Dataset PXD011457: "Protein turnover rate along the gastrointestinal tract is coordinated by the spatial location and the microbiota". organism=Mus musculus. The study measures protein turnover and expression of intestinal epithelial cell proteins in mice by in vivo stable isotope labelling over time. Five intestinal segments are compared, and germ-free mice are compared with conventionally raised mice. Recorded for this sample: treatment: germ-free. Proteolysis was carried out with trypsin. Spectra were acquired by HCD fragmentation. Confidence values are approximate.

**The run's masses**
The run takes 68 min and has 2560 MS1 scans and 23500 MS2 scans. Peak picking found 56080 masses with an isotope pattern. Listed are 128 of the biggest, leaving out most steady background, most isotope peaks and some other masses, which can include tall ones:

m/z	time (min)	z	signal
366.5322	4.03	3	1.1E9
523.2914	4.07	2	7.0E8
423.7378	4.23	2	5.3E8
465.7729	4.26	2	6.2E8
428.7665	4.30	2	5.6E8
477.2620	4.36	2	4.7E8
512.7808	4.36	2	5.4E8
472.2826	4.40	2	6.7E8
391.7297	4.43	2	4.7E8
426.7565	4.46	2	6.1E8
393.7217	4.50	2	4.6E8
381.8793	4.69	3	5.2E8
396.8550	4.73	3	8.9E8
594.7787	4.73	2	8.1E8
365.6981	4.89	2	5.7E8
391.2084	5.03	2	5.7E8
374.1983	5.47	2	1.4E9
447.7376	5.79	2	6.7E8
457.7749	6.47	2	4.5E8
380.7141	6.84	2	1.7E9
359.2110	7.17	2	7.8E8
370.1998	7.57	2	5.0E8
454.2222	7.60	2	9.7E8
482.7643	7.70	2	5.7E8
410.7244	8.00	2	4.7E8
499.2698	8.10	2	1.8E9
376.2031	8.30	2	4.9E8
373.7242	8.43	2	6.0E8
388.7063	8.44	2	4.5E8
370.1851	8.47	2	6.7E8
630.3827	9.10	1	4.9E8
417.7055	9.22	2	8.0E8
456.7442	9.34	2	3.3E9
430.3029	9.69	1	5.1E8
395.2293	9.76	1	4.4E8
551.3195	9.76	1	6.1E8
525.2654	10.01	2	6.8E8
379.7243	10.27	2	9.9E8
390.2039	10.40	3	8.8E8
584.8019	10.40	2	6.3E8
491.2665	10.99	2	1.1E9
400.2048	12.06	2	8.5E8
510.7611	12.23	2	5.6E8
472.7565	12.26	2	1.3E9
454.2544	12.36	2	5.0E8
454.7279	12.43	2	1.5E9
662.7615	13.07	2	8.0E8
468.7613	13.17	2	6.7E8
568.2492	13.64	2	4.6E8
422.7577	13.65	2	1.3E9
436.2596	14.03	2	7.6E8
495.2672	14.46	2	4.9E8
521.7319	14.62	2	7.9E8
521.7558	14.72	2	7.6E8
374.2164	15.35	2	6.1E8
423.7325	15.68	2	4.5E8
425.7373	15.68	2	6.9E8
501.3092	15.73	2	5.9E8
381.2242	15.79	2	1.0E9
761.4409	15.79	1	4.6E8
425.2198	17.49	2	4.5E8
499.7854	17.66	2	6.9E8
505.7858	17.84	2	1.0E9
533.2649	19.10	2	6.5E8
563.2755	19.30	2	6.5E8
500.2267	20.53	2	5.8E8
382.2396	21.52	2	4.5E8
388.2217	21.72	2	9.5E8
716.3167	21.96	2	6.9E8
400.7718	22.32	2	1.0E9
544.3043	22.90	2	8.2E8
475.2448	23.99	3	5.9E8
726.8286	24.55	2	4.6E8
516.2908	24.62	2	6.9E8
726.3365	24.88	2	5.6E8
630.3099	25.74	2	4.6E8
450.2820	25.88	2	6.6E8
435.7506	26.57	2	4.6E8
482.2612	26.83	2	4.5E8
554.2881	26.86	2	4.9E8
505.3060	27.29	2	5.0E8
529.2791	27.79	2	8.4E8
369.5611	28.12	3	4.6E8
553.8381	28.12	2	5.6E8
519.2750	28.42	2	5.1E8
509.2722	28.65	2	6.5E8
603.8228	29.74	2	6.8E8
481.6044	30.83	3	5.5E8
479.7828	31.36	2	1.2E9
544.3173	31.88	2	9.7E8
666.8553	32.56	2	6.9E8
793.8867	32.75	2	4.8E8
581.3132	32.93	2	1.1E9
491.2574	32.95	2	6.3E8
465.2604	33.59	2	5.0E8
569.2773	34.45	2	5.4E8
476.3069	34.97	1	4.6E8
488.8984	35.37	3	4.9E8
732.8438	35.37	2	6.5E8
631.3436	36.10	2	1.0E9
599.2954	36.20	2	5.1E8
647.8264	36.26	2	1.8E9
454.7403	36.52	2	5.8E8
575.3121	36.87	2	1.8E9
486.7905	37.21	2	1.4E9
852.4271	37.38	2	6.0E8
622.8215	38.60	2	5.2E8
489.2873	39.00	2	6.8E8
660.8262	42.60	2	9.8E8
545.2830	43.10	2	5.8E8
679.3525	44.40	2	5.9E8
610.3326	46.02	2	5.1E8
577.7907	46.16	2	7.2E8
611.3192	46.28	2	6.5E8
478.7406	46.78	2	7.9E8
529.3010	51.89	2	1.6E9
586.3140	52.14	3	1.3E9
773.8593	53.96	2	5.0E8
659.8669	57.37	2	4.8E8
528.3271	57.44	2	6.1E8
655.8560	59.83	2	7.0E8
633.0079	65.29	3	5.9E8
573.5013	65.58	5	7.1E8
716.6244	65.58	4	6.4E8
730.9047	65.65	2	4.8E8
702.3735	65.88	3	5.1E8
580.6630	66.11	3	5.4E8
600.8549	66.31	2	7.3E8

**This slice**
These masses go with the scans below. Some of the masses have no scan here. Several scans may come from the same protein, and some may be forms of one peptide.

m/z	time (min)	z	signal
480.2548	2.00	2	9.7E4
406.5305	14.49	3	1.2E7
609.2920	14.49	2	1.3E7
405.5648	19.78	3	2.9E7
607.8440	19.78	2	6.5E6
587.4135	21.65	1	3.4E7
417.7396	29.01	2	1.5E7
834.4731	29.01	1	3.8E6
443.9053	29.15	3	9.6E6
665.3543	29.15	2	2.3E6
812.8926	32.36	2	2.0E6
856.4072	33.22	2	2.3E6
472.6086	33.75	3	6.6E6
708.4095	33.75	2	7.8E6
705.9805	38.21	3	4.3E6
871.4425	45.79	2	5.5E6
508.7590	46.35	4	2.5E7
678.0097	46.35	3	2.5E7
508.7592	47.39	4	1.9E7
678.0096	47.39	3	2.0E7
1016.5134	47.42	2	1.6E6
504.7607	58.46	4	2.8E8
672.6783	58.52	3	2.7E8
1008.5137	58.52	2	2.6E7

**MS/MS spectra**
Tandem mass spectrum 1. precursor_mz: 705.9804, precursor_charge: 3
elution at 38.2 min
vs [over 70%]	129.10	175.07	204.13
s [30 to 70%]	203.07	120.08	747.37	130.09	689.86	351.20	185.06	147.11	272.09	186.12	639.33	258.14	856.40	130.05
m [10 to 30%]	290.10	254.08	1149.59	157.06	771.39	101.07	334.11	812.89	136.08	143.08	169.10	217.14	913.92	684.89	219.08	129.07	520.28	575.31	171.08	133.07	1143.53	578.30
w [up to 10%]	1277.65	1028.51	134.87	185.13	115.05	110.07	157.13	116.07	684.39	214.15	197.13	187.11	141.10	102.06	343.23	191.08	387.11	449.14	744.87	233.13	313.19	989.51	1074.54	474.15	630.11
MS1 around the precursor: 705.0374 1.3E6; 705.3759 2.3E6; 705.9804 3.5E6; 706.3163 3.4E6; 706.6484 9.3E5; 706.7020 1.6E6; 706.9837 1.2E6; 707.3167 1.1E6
Fragment ions: int GA-CO 101.07, Imm-E 102.06, int GG 115.05, Imm-F 120.08, int GA 129.07, y1-H2O+ 129.10, y1-NH3+ 130.09, y1+ 147.11, a2+ 175.07, b2-H2O+ 185.06, y2-H2O+ 186.12, y2-NH3+ 187.11, int SM-CO 191.08, b2+ 203.07, y2+ 204.13, int SM 219.08, int GSI 258.14, b3-H2O+ 272.09, b3+ 290.10, int DSM 334.11, y3+ 351.20, b4-H2O+ 387.11, int DSMD 449.14, b5-H2O+ 474.15, y12++ 575.31, y14++ 639.33, y15++ 689.86, y16++ 747.37, y17++ 812.89, y18++ 856.40, y19++ 913.92, y12+ 1149.59, y14+ 1277.65
Putative peptide: DSSDSMDTGAGSIREAGGAFGK
Probability correct: 99%

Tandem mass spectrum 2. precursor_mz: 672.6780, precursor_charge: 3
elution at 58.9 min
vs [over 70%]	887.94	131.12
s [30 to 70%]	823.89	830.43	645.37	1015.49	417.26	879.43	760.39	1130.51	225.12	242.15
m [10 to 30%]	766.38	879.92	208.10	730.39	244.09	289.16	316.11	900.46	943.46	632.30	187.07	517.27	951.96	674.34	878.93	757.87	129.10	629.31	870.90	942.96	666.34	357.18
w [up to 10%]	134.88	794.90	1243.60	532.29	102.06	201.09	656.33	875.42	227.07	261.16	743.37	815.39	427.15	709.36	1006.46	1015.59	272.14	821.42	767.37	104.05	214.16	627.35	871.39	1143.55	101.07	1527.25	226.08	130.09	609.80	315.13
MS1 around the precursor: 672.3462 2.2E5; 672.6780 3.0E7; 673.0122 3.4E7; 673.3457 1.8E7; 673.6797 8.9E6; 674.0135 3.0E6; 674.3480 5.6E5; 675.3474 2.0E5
Fragment ions: Imm-Q 101.07, Imm-E 102.06, Imm-M 104.05, y1-H2O+ 129.10, y1-NH3+ 130.09, int DA 187.07, int AE 201.09, a2+ 214.16, b2-NH3+ 225.12, b2+ 242.15, int QD 244.09, y2+ 261.16, int DR 272.14, int QDA 315.13, int DAE 316.11, b3+ 357.18, y3+ 417.26, y4+ 532.29, y5-H2O+ 627.35, y5+ 645.37, y12++ 730.39, y6-NH3+ 743.37, y6+ 760.39, y14-H2O++ 821.42, y14++ 830.43, y7+ 875.42, y15-H2O++ 878.93, y15-NH3++ 879.43, y15++ 887.94, y16-H2O++ 942.96, y16-NH3++ 943.46, y16++ 951.96, y8+ 1006.46
Putative peptide: LQDAEIARLMDDLDRNK
Probability correct: 99%

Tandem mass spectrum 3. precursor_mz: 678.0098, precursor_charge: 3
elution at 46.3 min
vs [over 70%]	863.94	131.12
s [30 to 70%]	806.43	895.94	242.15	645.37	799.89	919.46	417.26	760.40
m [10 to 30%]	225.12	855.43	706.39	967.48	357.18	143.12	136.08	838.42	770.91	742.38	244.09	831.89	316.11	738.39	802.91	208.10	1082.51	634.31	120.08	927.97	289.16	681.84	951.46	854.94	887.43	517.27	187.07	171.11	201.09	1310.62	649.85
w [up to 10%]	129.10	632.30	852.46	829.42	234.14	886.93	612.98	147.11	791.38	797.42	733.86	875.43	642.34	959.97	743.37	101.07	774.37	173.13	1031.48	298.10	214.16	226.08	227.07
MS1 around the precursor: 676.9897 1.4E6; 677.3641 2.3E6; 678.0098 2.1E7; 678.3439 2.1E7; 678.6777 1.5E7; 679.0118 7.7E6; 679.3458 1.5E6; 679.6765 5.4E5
Compared with scan 2, the neutral mass is about 16.00 Da heavier. Recurring here: scan 2's b2+, b3+, y3+, y5+, y6+ and y7+. Shifted by that mass, divided by the ion's charge: scan 2's y12++ to 738.39, y14++ to 838.42, y15++ to 895.94, y16++ to 959.97.
Fragment ions: Imm-Q 101.07, y1-H2O+ 129.10, y1+ 147.11, a2+ 214.16, b2-NH3+ 225.12, b2+ 242.15, int DAE-H2O 298.10, int DAE 316.11, b3+ 357.18, y3+ 417.26, y5+ 645.37, y11-CH4SO++ 649.85, y11++ 681.84, y12-CH4SO++ 706.39, y12++ 738.39, y6-H2O+ 742.38, y6-NH3+ 743.37, y6+ 760.40, y13-CH4SO++ 770.91, y13++ 802.91, y14-CH4SO++ 806.43, y14-H2O++ 829.42, y14++ 838.42, y15-CH4SO++ 863.94, y7+ 875.43, y15-H2O++ 886.93, y15-NH3++ 887.43, y15++ 895.94, y16-CH4SO++ 927.97, y16-NH3++ 951.46, y16++ 959.97
Putative peptide: LQDAEIARLM[Oxidation]DDLDRNK
Probability correct: 99%

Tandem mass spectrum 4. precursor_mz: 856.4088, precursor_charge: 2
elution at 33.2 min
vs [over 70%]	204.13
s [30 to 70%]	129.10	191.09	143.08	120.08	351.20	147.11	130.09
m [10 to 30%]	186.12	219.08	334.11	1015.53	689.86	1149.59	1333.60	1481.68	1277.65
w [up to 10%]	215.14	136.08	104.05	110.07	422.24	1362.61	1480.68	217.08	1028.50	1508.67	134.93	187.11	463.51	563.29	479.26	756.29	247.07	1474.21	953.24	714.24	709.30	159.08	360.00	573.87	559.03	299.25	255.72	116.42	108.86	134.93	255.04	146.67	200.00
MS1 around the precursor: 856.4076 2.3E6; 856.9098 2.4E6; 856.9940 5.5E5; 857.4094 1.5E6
Against scan 1, the neutral mass is about 404.12 Da lighter. Recurring here: that scan's y1+, y2+, y3+, y12+, y14+ and y15++.
Fragment ions: Imm-M 104.05, Imm-F 120.08, y1-H2O+ 129.10, y1-NH3+ 130.09, y1+ 147.11, int TG 159.08, y2-H2O+ 186.12, y2-NH3+ 187.11, a2+ 191.09, y2+ 204.13, int DT 217.08, b2+ 219.08, int MD 247.07, b3+ 334.11, y3+ 351.20, y4+ 422.24, y5+ 479.26, y15++ 689.86, y12+ 1149.59, y14+ 1277.65, a16+ 1480.68, b16+ 1508.67
Putative peptide: SMDTGAGSIREAGGAFGK
Probability correct: 99%

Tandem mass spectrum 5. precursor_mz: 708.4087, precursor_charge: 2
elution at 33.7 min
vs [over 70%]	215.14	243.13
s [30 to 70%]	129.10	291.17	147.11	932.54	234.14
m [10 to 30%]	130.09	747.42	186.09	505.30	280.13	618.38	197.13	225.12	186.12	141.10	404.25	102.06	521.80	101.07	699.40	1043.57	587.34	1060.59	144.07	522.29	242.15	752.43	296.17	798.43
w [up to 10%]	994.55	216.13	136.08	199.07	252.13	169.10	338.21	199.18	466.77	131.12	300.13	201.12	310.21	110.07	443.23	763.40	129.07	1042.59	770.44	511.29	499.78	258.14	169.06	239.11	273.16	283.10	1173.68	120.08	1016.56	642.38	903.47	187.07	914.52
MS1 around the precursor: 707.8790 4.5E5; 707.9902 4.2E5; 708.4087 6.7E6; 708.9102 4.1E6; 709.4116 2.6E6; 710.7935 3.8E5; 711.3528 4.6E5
Fragment ions: Imm-Q 101.07, a1+ 102.06, y1-H2O+ 129.10, y1-NH3+ 130.09, y1+ 147.11, a2+ 215.14, y2-H2O+ 216.13, b2-H2O+ 225.12, y2+ 234.14, int IQ 242.15, b2+ 243.13, int IGS 258.14, y3-H2O+ 273.16, y3+ 291.17, b3-H2O+ 338.21, y4+ 404.25, int QK[Carbamidomethyl]E 443.23, y8++ 466.77, y5+ 505.30, y9-H2O++ 521.80, y9-NH3++ 522.29, y10++ 587.34, y6+ 618.38, precursor-H2O++ 699.40, y7+ 747.42, a6+ 770.44, b6+ 798.43, y8-H2O+ 914.52, y8+ 932.54, b8-H2O+ 994.55, y9-H2O+ 1042.59, y9-NH3+ 1043.57, y9+ 1060.59, y10+ 1173.68
Putative peptide: ELIQK[Carbamidomethyl]ELTIGSK
Probability correct: 90%

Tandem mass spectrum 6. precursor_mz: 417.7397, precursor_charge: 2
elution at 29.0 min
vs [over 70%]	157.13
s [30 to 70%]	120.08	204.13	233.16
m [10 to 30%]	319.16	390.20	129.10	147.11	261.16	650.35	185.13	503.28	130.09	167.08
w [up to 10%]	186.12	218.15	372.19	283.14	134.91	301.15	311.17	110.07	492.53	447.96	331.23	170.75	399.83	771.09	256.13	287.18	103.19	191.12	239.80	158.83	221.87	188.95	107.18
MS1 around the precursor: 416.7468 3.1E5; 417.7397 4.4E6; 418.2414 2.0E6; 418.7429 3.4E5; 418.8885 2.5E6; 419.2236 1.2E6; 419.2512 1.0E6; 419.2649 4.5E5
Fragment ions: Imm-F 120.08, y1-H2O+ 129.10, y1-NH3+ 130.09, y1+ 147.11, a2+ 157.13, b2+ 185.13, y2-H2O+ 186.12, y2+ 204.13, int IF-CO 233.16, int IF 261.16, y3-H2O+ 301.15, y3+ 319.16, y4-H2O+ 372.19, y4+ 390.20, y5+ 503.28, y6+ 650.35
Putative peptide: AIFLADGK
Probability correct: 99%

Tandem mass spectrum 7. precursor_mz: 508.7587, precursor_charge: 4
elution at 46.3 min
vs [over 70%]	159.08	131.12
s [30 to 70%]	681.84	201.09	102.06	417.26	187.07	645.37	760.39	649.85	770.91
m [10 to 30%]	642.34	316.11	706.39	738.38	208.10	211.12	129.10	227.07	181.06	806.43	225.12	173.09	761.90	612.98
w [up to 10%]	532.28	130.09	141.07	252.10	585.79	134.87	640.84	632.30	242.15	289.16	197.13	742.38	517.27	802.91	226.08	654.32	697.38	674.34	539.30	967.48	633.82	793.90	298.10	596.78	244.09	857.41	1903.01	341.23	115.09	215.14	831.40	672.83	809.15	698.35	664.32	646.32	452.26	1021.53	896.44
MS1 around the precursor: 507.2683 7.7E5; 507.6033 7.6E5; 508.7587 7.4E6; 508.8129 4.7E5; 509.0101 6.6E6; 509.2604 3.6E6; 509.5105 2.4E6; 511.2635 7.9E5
Same neutral mass as scan 3, at another charge and at about the same time. Shared peaks include that scan's b2+, y3+, y5+, y6+, y11++, y12++ and y13++.
Fragment ions: Imm-E 102.06, y1-H2O+ 129.10, y1-NH3+ 130.09, b2-NH3+ 225.12, b2+ 242.15, int DAE-H2O 298.10, int DAE 316.11, int IAR 341.23, y3+ 417.26, y4+ 532.28, y5+ 645.37, y10++ 646.32, y11-CH4SO++ 649.85, y11-H2O++ 672.83, y11++ 681.84, y12-CH4SO++ 706.39, y12++ 738.38, y6-H2O+ 742.38, y6+ 760.39, y13-CH4SO++ 770.91, y13-H2O++ 793.90, y13++ 802.91, y7-H2O+ 857.41
Putative peptide: LQDAEIARLM[Oxidation]DDLDRNK
Probability correct: 99%

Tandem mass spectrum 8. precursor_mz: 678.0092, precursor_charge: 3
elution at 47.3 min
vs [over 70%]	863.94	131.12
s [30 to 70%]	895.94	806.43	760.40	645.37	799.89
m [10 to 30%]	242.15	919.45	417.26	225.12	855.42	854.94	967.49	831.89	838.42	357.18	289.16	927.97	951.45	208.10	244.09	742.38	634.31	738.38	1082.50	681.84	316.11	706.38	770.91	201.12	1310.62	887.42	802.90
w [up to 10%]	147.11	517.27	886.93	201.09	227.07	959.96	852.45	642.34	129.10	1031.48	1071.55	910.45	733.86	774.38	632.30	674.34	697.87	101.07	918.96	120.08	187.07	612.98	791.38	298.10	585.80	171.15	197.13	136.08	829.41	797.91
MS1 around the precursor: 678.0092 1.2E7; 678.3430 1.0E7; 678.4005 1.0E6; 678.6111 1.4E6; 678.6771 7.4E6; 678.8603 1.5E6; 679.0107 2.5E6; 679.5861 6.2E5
The same neutral mass as scan 7, in a different charge state. The peaks in common include scan 7's b2+, y3+, y5+, y6+, y11++, y12++ and y13++.
Fragment ions: Imm-Q 101.07, y1-H2O+ 129.10, y1+ 147.11, b2-NH3+ 225.12, b2+ 242.15, int DAE-H2O 298.10, int DAE 316.11, b3+ 357.18, y3+ 417.26, y5+ 645.37, y11++ 681.84, y12-CH4SO++ 706.38, y12++ 738.38, y6-H2O+ 742.38, y6+ 760.40, y13-CH4SO++ 770.91, y13++ 802.90, y14-CH4SO++ 806.43, y14-H2O++ 829.41, y14++ 838.42, y15-CH4SO++ 863.94, y15-H2O++ 886.93, y15-NH3++ 887.42, y15++ 895.94, y16-CH4SO++ 927.97, y16-NH3++ 951.45, y16++ 959.96, y9-CH4SO+ 1071.55
Putative peptide: LQDAEIARLM[Oxidation]DDLDRNK
Probability correct: 99%

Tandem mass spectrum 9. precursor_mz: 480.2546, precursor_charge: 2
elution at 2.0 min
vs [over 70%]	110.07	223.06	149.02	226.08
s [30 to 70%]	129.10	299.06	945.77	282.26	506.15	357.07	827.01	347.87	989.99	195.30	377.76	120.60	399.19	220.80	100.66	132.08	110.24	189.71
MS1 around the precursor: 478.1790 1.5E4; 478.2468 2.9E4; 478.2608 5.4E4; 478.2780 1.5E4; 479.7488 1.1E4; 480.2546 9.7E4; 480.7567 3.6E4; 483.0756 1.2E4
Fragment ions: no ion series assigned
Putative peptide: unidentified

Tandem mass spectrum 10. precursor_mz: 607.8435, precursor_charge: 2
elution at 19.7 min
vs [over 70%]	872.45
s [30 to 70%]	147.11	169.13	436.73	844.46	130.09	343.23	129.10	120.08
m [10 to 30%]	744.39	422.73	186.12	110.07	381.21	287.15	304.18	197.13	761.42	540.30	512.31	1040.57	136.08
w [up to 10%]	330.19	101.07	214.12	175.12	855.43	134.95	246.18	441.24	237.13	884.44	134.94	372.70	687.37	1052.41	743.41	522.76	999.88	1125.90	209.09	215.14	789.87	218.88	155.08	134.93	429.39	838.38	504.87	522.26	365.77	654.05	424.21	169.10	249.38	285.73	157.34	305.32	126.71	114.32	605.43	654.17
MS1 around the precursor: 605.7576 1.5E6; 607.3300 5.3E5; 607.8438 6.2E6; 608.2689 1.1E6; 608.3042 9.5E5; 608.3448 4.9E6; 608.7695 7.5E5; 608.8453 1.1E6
Fragment ions: Imm-Q 101.07, Imm-H 110.07, Imm-F 120.08, y1-H2O+ 129.10, y1-NH3+ 130.09, y1+ 147.11, int PV-CO 169.13, int PV 197.13, int HV 237.13, y2+ 246.18, b2-NH3+ 287.15, b2+ 304.18, y3+ 343.23, b6++ 372.70, b3-NH3+ 424.21, b7++ 436.73, b3+ 441.24, a4+ 512.31, b4+ 540.30, b5+ 687.37, b6+ 744.39, a7+ 844.46, b7-NH3+ 855.43, b7+ 872.45
Putative peptide: FRHVFGQPVK
Probability correct: 99%

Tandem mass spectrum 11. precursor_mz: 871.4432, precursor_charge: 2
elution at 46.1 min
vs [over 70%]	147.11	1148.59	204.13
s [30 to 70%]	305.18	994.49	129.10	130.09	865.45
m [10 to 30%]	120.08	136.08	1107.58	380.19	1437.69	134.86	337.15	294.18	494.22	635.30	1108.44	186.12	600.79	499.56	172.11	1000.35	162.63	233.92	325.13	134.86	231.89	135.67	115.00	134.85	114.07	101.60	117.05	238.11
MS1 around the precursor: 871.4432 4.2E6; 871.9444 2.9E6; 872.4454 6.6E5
Fragment ions: Imm-F 120.08, y1-H2O+ 129.10, y1-NH3+ 130.09, Imm-Y 136.08, y1+ 147.11, y2-H2O+ 186.12, y2+ 204.13, y3+ 305.18, y6+ 635.30, b7+ 865.45, b8+ 994.49, b9+ 1107.58, b12+ 1437.69
Putative peptide: LIGRYFDEISQDTGK
Probability correct: 90%

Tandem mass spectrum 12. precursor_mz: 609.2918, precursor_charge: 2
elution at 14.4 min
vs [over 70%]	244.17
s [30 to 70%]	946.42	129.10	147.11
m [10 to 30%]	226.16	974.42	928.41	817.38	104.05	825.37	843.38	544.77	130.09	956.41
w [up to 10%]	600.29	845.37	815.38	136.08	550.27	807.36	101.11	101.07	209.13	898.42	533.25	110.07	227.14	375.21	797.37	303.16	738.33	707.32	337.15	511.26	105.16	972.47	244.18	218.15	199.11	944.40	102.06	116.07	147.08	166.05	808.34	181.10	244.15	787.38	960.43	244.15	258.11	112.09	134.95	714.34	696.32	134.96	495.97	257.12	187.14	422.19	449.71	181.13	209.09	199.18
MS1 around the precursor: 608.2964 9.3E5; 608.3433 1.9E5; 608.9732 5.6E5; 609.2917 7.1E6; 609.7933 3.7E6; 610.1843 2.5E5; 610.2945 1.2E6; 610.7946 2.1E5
Fragment ions: Imm-Q 101.07, Imm-K 101.11, a1+ 102.06, Imm-M 104.05, Imm-R-NH3 112.09, y1-H2O+ 129.10, y1-NH3+ 130.09, y1+ 147.11, a2+ 199.11, b2-H2O+ 209.09, y2-H2O+ 226.16, y2-NH3+ 227.14, y2+ 244.17, b3-H2O+ 337.15, y3+ 375.21, b8++ 422.19, b4+ 511.26, y10++ 544.77, b5-H2O+ 550.27, precursor-H2O++ 600.29, y7+ 707.32, b7-H2O+ 738.33, a8+ 815.38, b8-H2O+ 825.37, b8+ 843.38, a9+ 946.42, b9-H2O+ 956.41, b9+ 974.42
Putative peptide: EPQRGMGSMPK
Probability correct: 99%

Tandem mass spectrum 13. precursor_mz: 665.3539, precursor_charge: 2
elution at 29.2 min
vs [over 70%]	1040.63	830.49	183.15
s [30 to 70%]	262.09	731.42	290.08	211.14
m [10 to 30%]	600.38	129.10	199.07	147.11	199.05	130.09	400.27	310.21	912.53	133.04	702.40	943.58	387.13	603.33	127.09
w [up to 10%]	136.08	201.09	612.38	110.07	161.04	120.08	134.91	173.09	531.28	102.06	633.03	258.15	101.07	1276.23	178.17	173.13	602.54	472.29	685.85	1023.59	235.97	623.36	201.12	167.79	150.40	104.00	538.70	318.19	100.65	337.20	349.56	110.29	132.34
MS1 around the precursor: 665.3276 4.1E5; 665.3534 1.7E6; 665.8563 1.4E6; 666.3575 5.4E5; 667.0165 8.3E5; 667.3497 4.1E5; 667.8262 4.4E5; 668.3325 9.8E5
Fragment ions: Imm-E 102.06, y1-H2O+ 129.10, y1-NH3+ 130.09, a1+ 133.04, y1+ 147.11, int TV-CO 173.13, int PI-CO 183.15, int TV 201.12, int PI 211.14, a2+ 262.09, b2+ 290.08, int PIV 310.21, b3+ 387.13, y3+ 400.27, y8++ 472.29, y5+ 600.38, y6+ 731.42, y7+ 830.49, y8+ 943.58, y9+ 1040.63
Putative peptide: C[Carbamidomethyl]EPIVMTVPRK
Probability correct: 99%

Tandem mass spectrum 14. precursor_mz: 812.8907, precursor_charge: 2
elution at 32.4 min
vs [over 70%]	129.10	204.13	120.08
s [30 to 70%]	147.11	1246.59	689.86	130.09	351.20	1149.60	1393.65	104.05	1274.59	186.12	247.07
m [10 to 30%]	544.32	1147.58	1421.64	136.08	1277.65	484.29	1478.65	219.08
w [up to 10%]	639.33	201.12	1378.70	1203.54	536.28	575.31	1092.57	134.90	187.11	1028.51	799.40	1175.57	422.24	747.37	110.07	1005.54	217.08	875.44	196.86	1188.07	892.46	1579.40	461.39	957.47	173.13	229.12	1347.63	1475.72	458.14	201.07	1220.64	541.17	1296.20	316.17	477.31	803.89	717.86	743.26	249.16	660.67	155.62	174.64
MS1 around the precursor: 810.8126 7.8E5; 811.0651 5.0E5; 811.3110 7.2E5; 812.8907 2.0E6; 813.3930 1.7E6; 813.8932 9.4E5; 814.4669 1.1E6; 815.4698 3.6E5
Compared with scan 4, this peptide measures about 87.04 Da lighter. The peaks in common include that scan's y1+, y2+, y3+, y4+, y12+, y14+ and y15++. Moved by the same mass: scan 4's b3+ to 247.07 (b2+ here), b16+ to 1421.64 (b15+ here).
Fragment ions: Imm-M 104.05, Imm-F 120.08, y1-H2O+ 129.10, y1-NH3+ 130.09, y1+ 147.11, int SI-CO 173.13, y2-H2O+ 186.12, y2-NH3+ 187.11, int SI 201.12, y2+ 204.13, int DT 217.08, a2+ 219.08, b2+ 247.07, y3+ 351.20, y4+ 422.24, y6+ 536.28, y12++ 575.31, y14++ 639.33, y15++ 689.86, y16++ 747.37, precursor-H2O++ 803.89, y9-NH3+ 875.44, y9+ 892.46, y10+ 1005.54, y11+ 1092.57, y12+ 1149.60, b13+ 1203.54, y13+ 1220.64, a14+ 1246.59, b14+ 1274.59, y14+ 1277.65, y15+ 1378.70, a15+ 1393.65, b15+ 1421.64, y16-H2O+ 1475.72, b16+ 1478.65
Putative peptide: MDTGAGSIREAGGAFGK
Probability correct: 99%

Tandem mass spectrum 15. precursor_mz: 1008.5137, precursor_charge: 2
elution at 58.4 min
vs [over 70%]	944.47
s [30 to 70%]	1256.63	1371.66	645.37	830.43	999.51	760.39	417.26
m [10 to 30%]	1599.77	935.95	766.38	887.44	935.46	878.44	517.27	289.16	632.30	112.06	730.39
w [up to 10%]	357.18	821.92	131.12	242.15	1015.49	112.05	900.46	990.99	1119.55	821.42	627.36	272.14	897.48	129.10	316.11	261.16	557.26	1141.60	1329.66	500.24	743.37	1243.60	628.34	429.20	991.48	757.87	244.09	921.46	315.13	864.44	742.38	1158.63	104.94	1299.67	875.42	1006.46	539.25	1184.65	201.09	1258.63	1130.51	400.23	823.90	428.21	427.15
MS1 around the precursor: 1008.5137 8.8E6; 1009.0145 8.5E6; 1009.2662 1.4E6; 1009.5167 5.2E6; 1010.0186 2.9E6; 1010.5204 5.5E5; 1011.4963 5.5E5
Same neutral mass as scan 2, in a different charge state and at about the same time. The peaks in common include that scan's y2+, y3+, y5+, y6+, y7+, y8+, y12++ and y14++.
Fragment ions: y1-H2O+ 129.10, int AE 201.09, b2+ 242.15, int QD 244.09, y2+ 261.16, int DR 272.14, int QDA 315.13, int DAE 316.11, b3+ 357.18, y3-NH3+ 400.23, y3+ 417.26, b4+ 428.21, int DAEI 429.20, int DLDR 500.24, b5-H2O+ 539.25, b5+ 557.26, y5-H2O+ 627.36, y5-NH3+ 628.34, y5+ 645.37, y12++ 730.39, y6-H2O+ 742.38, y6-NH3+ 743.37, y6+ 760.39, y14-H2O++ 821.42, y14-NH3++ 821.92, y14++ 830.43, y7+ 875.42, b15++ 878.44, b8+ 897.48, b16++ 935.46, precursor-H2O++ 999.51, y8+ 1006.46, y9+ 1119.55, b10+ 1141.60, b11+ 1256.63, y10-NH3+ 1258.63, y11-NH3+ 1329.66, b12+ 1371.66, b14+ 1599.77
Putative peptide: LQDAEIARLMDDLDRNK
Probability correct: 99%

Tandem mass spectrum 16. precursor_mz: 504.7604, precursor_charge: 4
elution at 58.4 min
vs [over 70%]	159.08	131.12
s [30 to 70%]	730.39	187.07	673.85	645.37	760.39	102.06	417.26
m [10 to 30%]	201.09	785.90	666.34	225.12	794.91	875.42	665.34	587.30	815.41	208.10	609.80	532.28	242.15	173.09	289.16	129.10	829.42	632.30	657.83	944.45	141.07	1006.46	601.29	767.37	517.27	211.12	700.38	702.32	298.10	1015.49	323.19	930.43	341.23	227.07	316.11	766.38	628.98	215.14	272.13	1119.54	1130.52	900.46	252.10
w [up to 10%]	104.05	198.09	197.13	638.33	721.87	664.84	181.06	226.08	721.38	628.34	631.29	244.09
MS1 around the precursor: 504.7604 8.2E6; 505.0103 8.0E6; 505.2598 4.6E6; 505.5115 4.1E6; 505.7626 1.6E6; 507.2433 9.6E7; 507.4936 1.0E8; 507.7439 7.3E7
The same neutral mass as scan 2, at another charge. The peaks in common include that scan's b2+, y3+, y4+, y5+, y6+, y7+, y8+ and y12++.
Fragment ions: Imm-E 102.06, Imm-M 104.05, y1-H2O+ 129.10, b2-NH3+ 225.12, b2+ 242.15, int DAE-H2O 298.10, int DAE 316.11, y5++ 323.19, int IAR 341.23, y3+ 417.26, y4+ 532.28, y5-NH3+ 628.34, y10++ 638.33, y5+ 645.37, y11-H2O++ 664.84, y11-NH3++ 665.34, y11++ 673.85, y12-H2O++ 721.38, y12++ 730.39, y6+ 760.39, y13-H2O++ 785.90, y13++ 794.91, y7+ 875.42, y8+ 1006.46, y9+ 1119.54
Putative peptide: LQDAEIARLMDDLDRNK
Probability correct: 99%

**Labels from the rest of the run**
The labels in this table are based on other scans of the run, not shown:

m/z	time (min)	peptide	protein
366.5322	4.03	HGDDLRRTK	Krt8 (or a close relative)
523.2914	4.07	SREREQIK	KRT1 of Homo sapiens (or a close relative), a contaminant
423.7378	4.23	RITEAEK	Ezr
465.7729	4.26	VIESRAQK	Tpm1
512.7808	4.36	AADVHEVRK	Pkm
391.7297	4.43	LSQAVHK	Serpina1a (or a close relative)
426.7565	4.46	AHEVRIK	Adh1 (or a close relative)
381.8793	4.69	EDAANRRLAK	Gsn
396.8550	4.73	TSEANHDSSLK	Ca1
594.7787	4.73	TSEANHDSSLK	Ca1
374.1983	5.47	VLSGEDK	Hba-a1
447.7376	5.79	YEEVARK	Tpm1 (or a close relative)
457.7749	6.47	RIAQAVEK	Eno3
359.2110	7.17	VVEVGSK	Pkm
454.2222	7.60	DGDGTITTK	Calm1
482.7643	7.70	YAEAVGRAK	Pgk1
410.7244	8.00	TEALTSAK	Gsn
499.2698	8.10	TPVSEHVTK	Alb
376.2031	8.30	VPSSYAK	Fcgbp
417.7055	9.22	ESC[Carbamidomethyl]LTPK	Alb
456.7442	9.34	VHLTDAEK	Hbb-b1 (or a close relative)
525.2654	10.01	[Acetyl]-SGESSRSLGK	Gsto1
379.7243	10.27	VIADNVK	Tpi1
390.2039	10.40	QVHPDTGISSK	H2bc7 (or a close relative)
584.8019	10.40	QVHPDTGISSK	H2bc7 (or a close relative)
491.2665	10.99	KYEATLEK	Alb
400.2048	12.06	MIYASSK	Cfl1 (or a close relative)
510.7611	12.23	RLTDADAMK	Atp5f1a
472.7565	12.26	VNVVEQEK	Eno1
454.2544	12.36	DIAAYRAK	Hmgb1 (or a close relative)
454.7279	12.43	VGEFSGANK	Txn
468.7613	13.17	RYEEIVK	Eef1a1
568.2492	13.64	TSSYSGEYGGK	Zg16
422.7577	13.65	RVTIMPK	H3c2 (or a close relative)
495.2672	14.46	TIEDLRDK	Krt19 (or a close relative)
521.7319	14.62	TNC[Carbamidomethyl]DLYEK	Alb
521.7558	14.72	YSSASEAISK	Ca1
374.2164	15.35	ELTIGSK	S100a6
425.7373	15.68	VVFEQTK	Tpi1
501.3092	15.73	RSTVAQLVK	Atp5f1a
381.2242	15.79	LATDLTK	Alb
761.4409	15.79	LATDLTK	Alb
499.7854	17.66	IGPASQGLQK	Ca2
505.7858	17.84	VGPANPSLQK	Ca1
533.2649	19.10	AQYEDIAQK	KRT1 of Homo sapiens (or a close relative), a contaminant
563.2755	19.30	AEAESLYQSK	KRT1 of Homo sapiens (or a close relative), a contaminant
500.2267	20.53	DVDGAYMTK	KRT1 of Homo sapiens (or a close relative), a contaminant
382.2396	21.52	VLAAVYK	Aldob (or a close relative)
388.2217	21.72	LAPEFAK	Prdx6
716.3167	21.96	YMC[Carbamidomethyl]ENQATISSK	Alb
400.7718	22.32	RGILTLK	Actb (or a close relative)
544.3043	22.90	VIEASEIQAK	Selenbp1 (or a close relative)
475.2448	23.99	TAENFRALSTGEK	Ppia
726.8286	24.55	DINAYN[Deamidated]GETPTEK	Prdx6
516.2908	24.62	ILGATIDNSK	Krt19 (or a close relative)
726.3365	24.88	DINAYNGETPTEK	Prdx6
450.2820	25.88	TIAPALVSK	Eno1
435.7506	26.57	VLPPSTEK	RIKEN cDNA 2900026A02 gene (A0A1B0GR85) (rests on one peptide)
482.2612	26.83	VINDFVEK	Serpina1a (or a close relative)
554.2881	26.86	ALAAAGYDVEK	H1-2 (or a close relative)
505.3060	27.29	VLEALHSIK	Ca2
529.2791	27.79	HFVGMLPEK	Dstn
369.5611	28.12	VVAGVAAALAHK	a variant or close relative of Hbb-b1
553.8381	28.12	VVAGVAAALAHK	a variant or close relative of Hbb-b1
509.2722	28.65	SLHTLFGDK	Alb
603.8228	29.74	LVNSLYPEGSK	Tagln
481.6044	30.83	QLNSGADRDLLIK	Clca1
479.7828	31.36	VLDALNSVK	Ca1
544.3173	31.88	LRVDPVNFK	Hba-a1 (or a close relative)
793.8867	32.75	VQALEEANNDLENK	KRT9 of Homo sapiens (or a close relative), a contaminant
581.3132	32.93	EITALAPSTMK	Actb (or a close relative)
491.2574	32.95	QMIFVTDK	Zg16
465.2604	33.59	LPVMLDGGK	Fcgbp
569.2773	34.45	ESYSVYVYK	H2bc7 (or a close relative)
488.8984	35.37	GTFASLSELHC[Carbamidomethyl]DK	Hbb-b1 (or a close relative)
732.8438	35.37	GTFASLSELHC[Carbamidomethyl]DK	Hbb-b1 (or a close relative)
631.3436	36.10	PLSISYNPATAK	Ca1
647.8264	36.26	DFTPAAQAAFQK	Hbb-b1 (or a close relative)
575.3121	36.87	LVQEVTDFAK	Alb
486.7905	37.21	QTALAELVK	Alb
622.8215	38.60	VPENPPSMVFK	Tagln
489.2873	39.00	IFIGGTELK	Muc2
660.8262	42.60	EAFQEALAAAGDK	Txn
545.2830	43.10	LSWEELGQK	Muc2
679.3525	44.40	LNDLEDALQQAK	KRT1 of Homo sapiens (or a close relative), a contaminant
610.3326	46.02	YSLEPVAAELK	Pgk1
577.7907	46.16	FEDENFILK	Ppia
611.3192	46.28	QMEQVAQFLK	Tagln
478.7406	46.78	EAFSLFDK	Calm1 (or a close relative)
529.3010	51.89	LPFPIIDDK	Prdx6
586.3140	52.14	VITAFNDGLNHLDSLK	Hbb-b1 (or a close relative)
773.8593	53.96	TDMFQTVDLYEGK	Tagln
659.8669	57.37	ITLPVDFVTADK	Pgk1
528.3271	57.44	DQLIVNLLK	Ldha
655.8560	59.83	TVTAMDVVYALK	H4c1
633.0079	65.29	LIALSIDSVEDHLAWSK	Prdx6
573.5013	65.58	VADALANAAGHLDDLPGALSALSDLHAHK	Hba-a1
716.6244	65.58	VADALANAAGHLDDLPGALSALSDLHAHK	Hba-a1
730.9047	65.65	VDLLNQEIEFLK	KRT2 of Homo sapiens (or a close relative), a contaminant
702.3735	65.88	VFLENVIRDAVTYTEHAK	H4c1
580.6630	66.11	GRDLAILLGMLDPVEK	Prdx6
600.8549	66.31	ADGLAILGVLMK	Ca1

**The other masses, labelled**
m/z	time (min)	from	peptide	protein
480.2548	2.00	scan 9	unlabelled	-
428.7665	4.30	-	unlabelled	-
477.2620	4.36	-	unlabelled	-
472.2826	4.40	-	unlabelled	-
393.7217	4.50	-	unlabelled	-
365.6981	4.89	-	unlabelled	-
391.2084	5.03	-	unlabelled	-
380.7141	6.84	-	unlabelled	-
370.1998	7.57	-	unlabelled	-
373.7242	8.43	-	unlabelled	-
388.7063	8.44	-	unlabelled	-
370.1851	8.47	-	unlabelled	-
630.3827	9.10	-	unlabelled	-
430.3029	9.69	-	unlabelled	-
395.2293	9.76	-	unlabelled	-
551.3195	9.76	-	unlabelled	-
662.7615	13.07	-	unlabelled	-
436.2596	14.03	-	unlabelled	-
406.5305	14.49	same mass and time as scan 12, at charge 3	EPQRGMGSMPK	Coro1b
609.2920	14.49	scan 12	EPQRGMGSMPK	Coro1b
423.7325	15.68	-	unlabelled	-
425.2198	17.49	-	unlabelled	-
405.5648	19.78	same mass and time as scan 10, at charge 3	FRHVFGQPVK	Coro1b
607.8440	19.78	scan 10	FRHVFGQPVK	Coro1b
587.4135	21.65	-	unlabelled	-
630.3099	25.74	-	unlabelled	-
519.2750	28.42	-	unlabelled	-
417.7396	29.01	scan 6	AIFLADGK	Coro1b
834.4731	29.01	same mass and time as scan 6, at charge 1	AIFLADGK	Coro1b
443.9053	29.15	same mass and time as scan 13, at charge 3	C[Carbamidomethyl]EPIVMTVPRK	Coro1b
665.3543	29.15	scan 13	C[Carbamidomethyl]EPIVMTVPRK	Coro1b
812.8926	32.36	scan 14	MDTGAGSIREAGGAFGK	Atp5if1
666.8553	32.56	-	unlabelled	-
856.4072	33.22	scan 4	SMDTGAGSIREAGGAFGK	Atp5if1
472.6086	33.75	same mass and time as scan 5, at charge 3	ELIQK[Carbamidomethyl]ELTIGSK	S100a6
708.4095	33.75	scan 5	ELIQK[Carbamidomethyl]ELTIGSK	S100a6
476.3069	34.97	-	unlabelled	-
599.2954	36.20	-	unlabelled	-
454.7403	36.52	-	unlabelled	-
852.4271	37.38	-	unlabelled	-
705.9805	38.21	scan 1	DSSDSMDTGAGSIREAGGAFGK	Atp5if1
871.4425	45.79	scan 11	LIGRYFDEISQDTGK	Etf1
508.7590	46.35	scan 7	LQDAEIARLM[Oxidation]DDLDRNK	S100a6
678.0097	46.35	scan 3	LQDAEIARLM[Oxidation]DDLDRNK	S100a6
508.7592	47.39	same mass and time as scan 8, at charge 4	LQDAEIARLM[Oxidation]DDLDRNK	S100a6
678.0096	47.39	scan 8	LQDAEIARLM[Oxidation]DDLDRNK	S100a6
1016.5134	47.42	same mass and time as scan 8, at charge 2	LQDAEIARLM[Oxidation]DDLDRNK	S100a6
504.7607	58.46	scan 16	LQDAEIARLMDDLDRNK	S100a6
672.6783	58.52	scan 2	LQDAEIARLMDDLDRNK	S100a6
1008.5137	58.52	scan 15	LQDAEIARLMDDLDRNK	S100a6

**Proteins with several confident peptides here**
- Scans 1, 4 and 14: 3 peptides of ATPase inhibitor, mitochondrial (Atp5if1, O35143). These scans cover residues 28-49 of its 106 residues.
- Scans 2, 3, 5, 7, 8, 15 and 16: 2 peptides of Protein S100-A6 (S100a6, P14069). These scans cover residues 36-64 of its 89 residues.
- Scans 6, 10, 12 and 13: 4 peptides of Coronin-1B (Coro1b, Q9WUM3). These scans cover residues 12-21, 226-233, 314-324 and 345-355 of its 484 residues.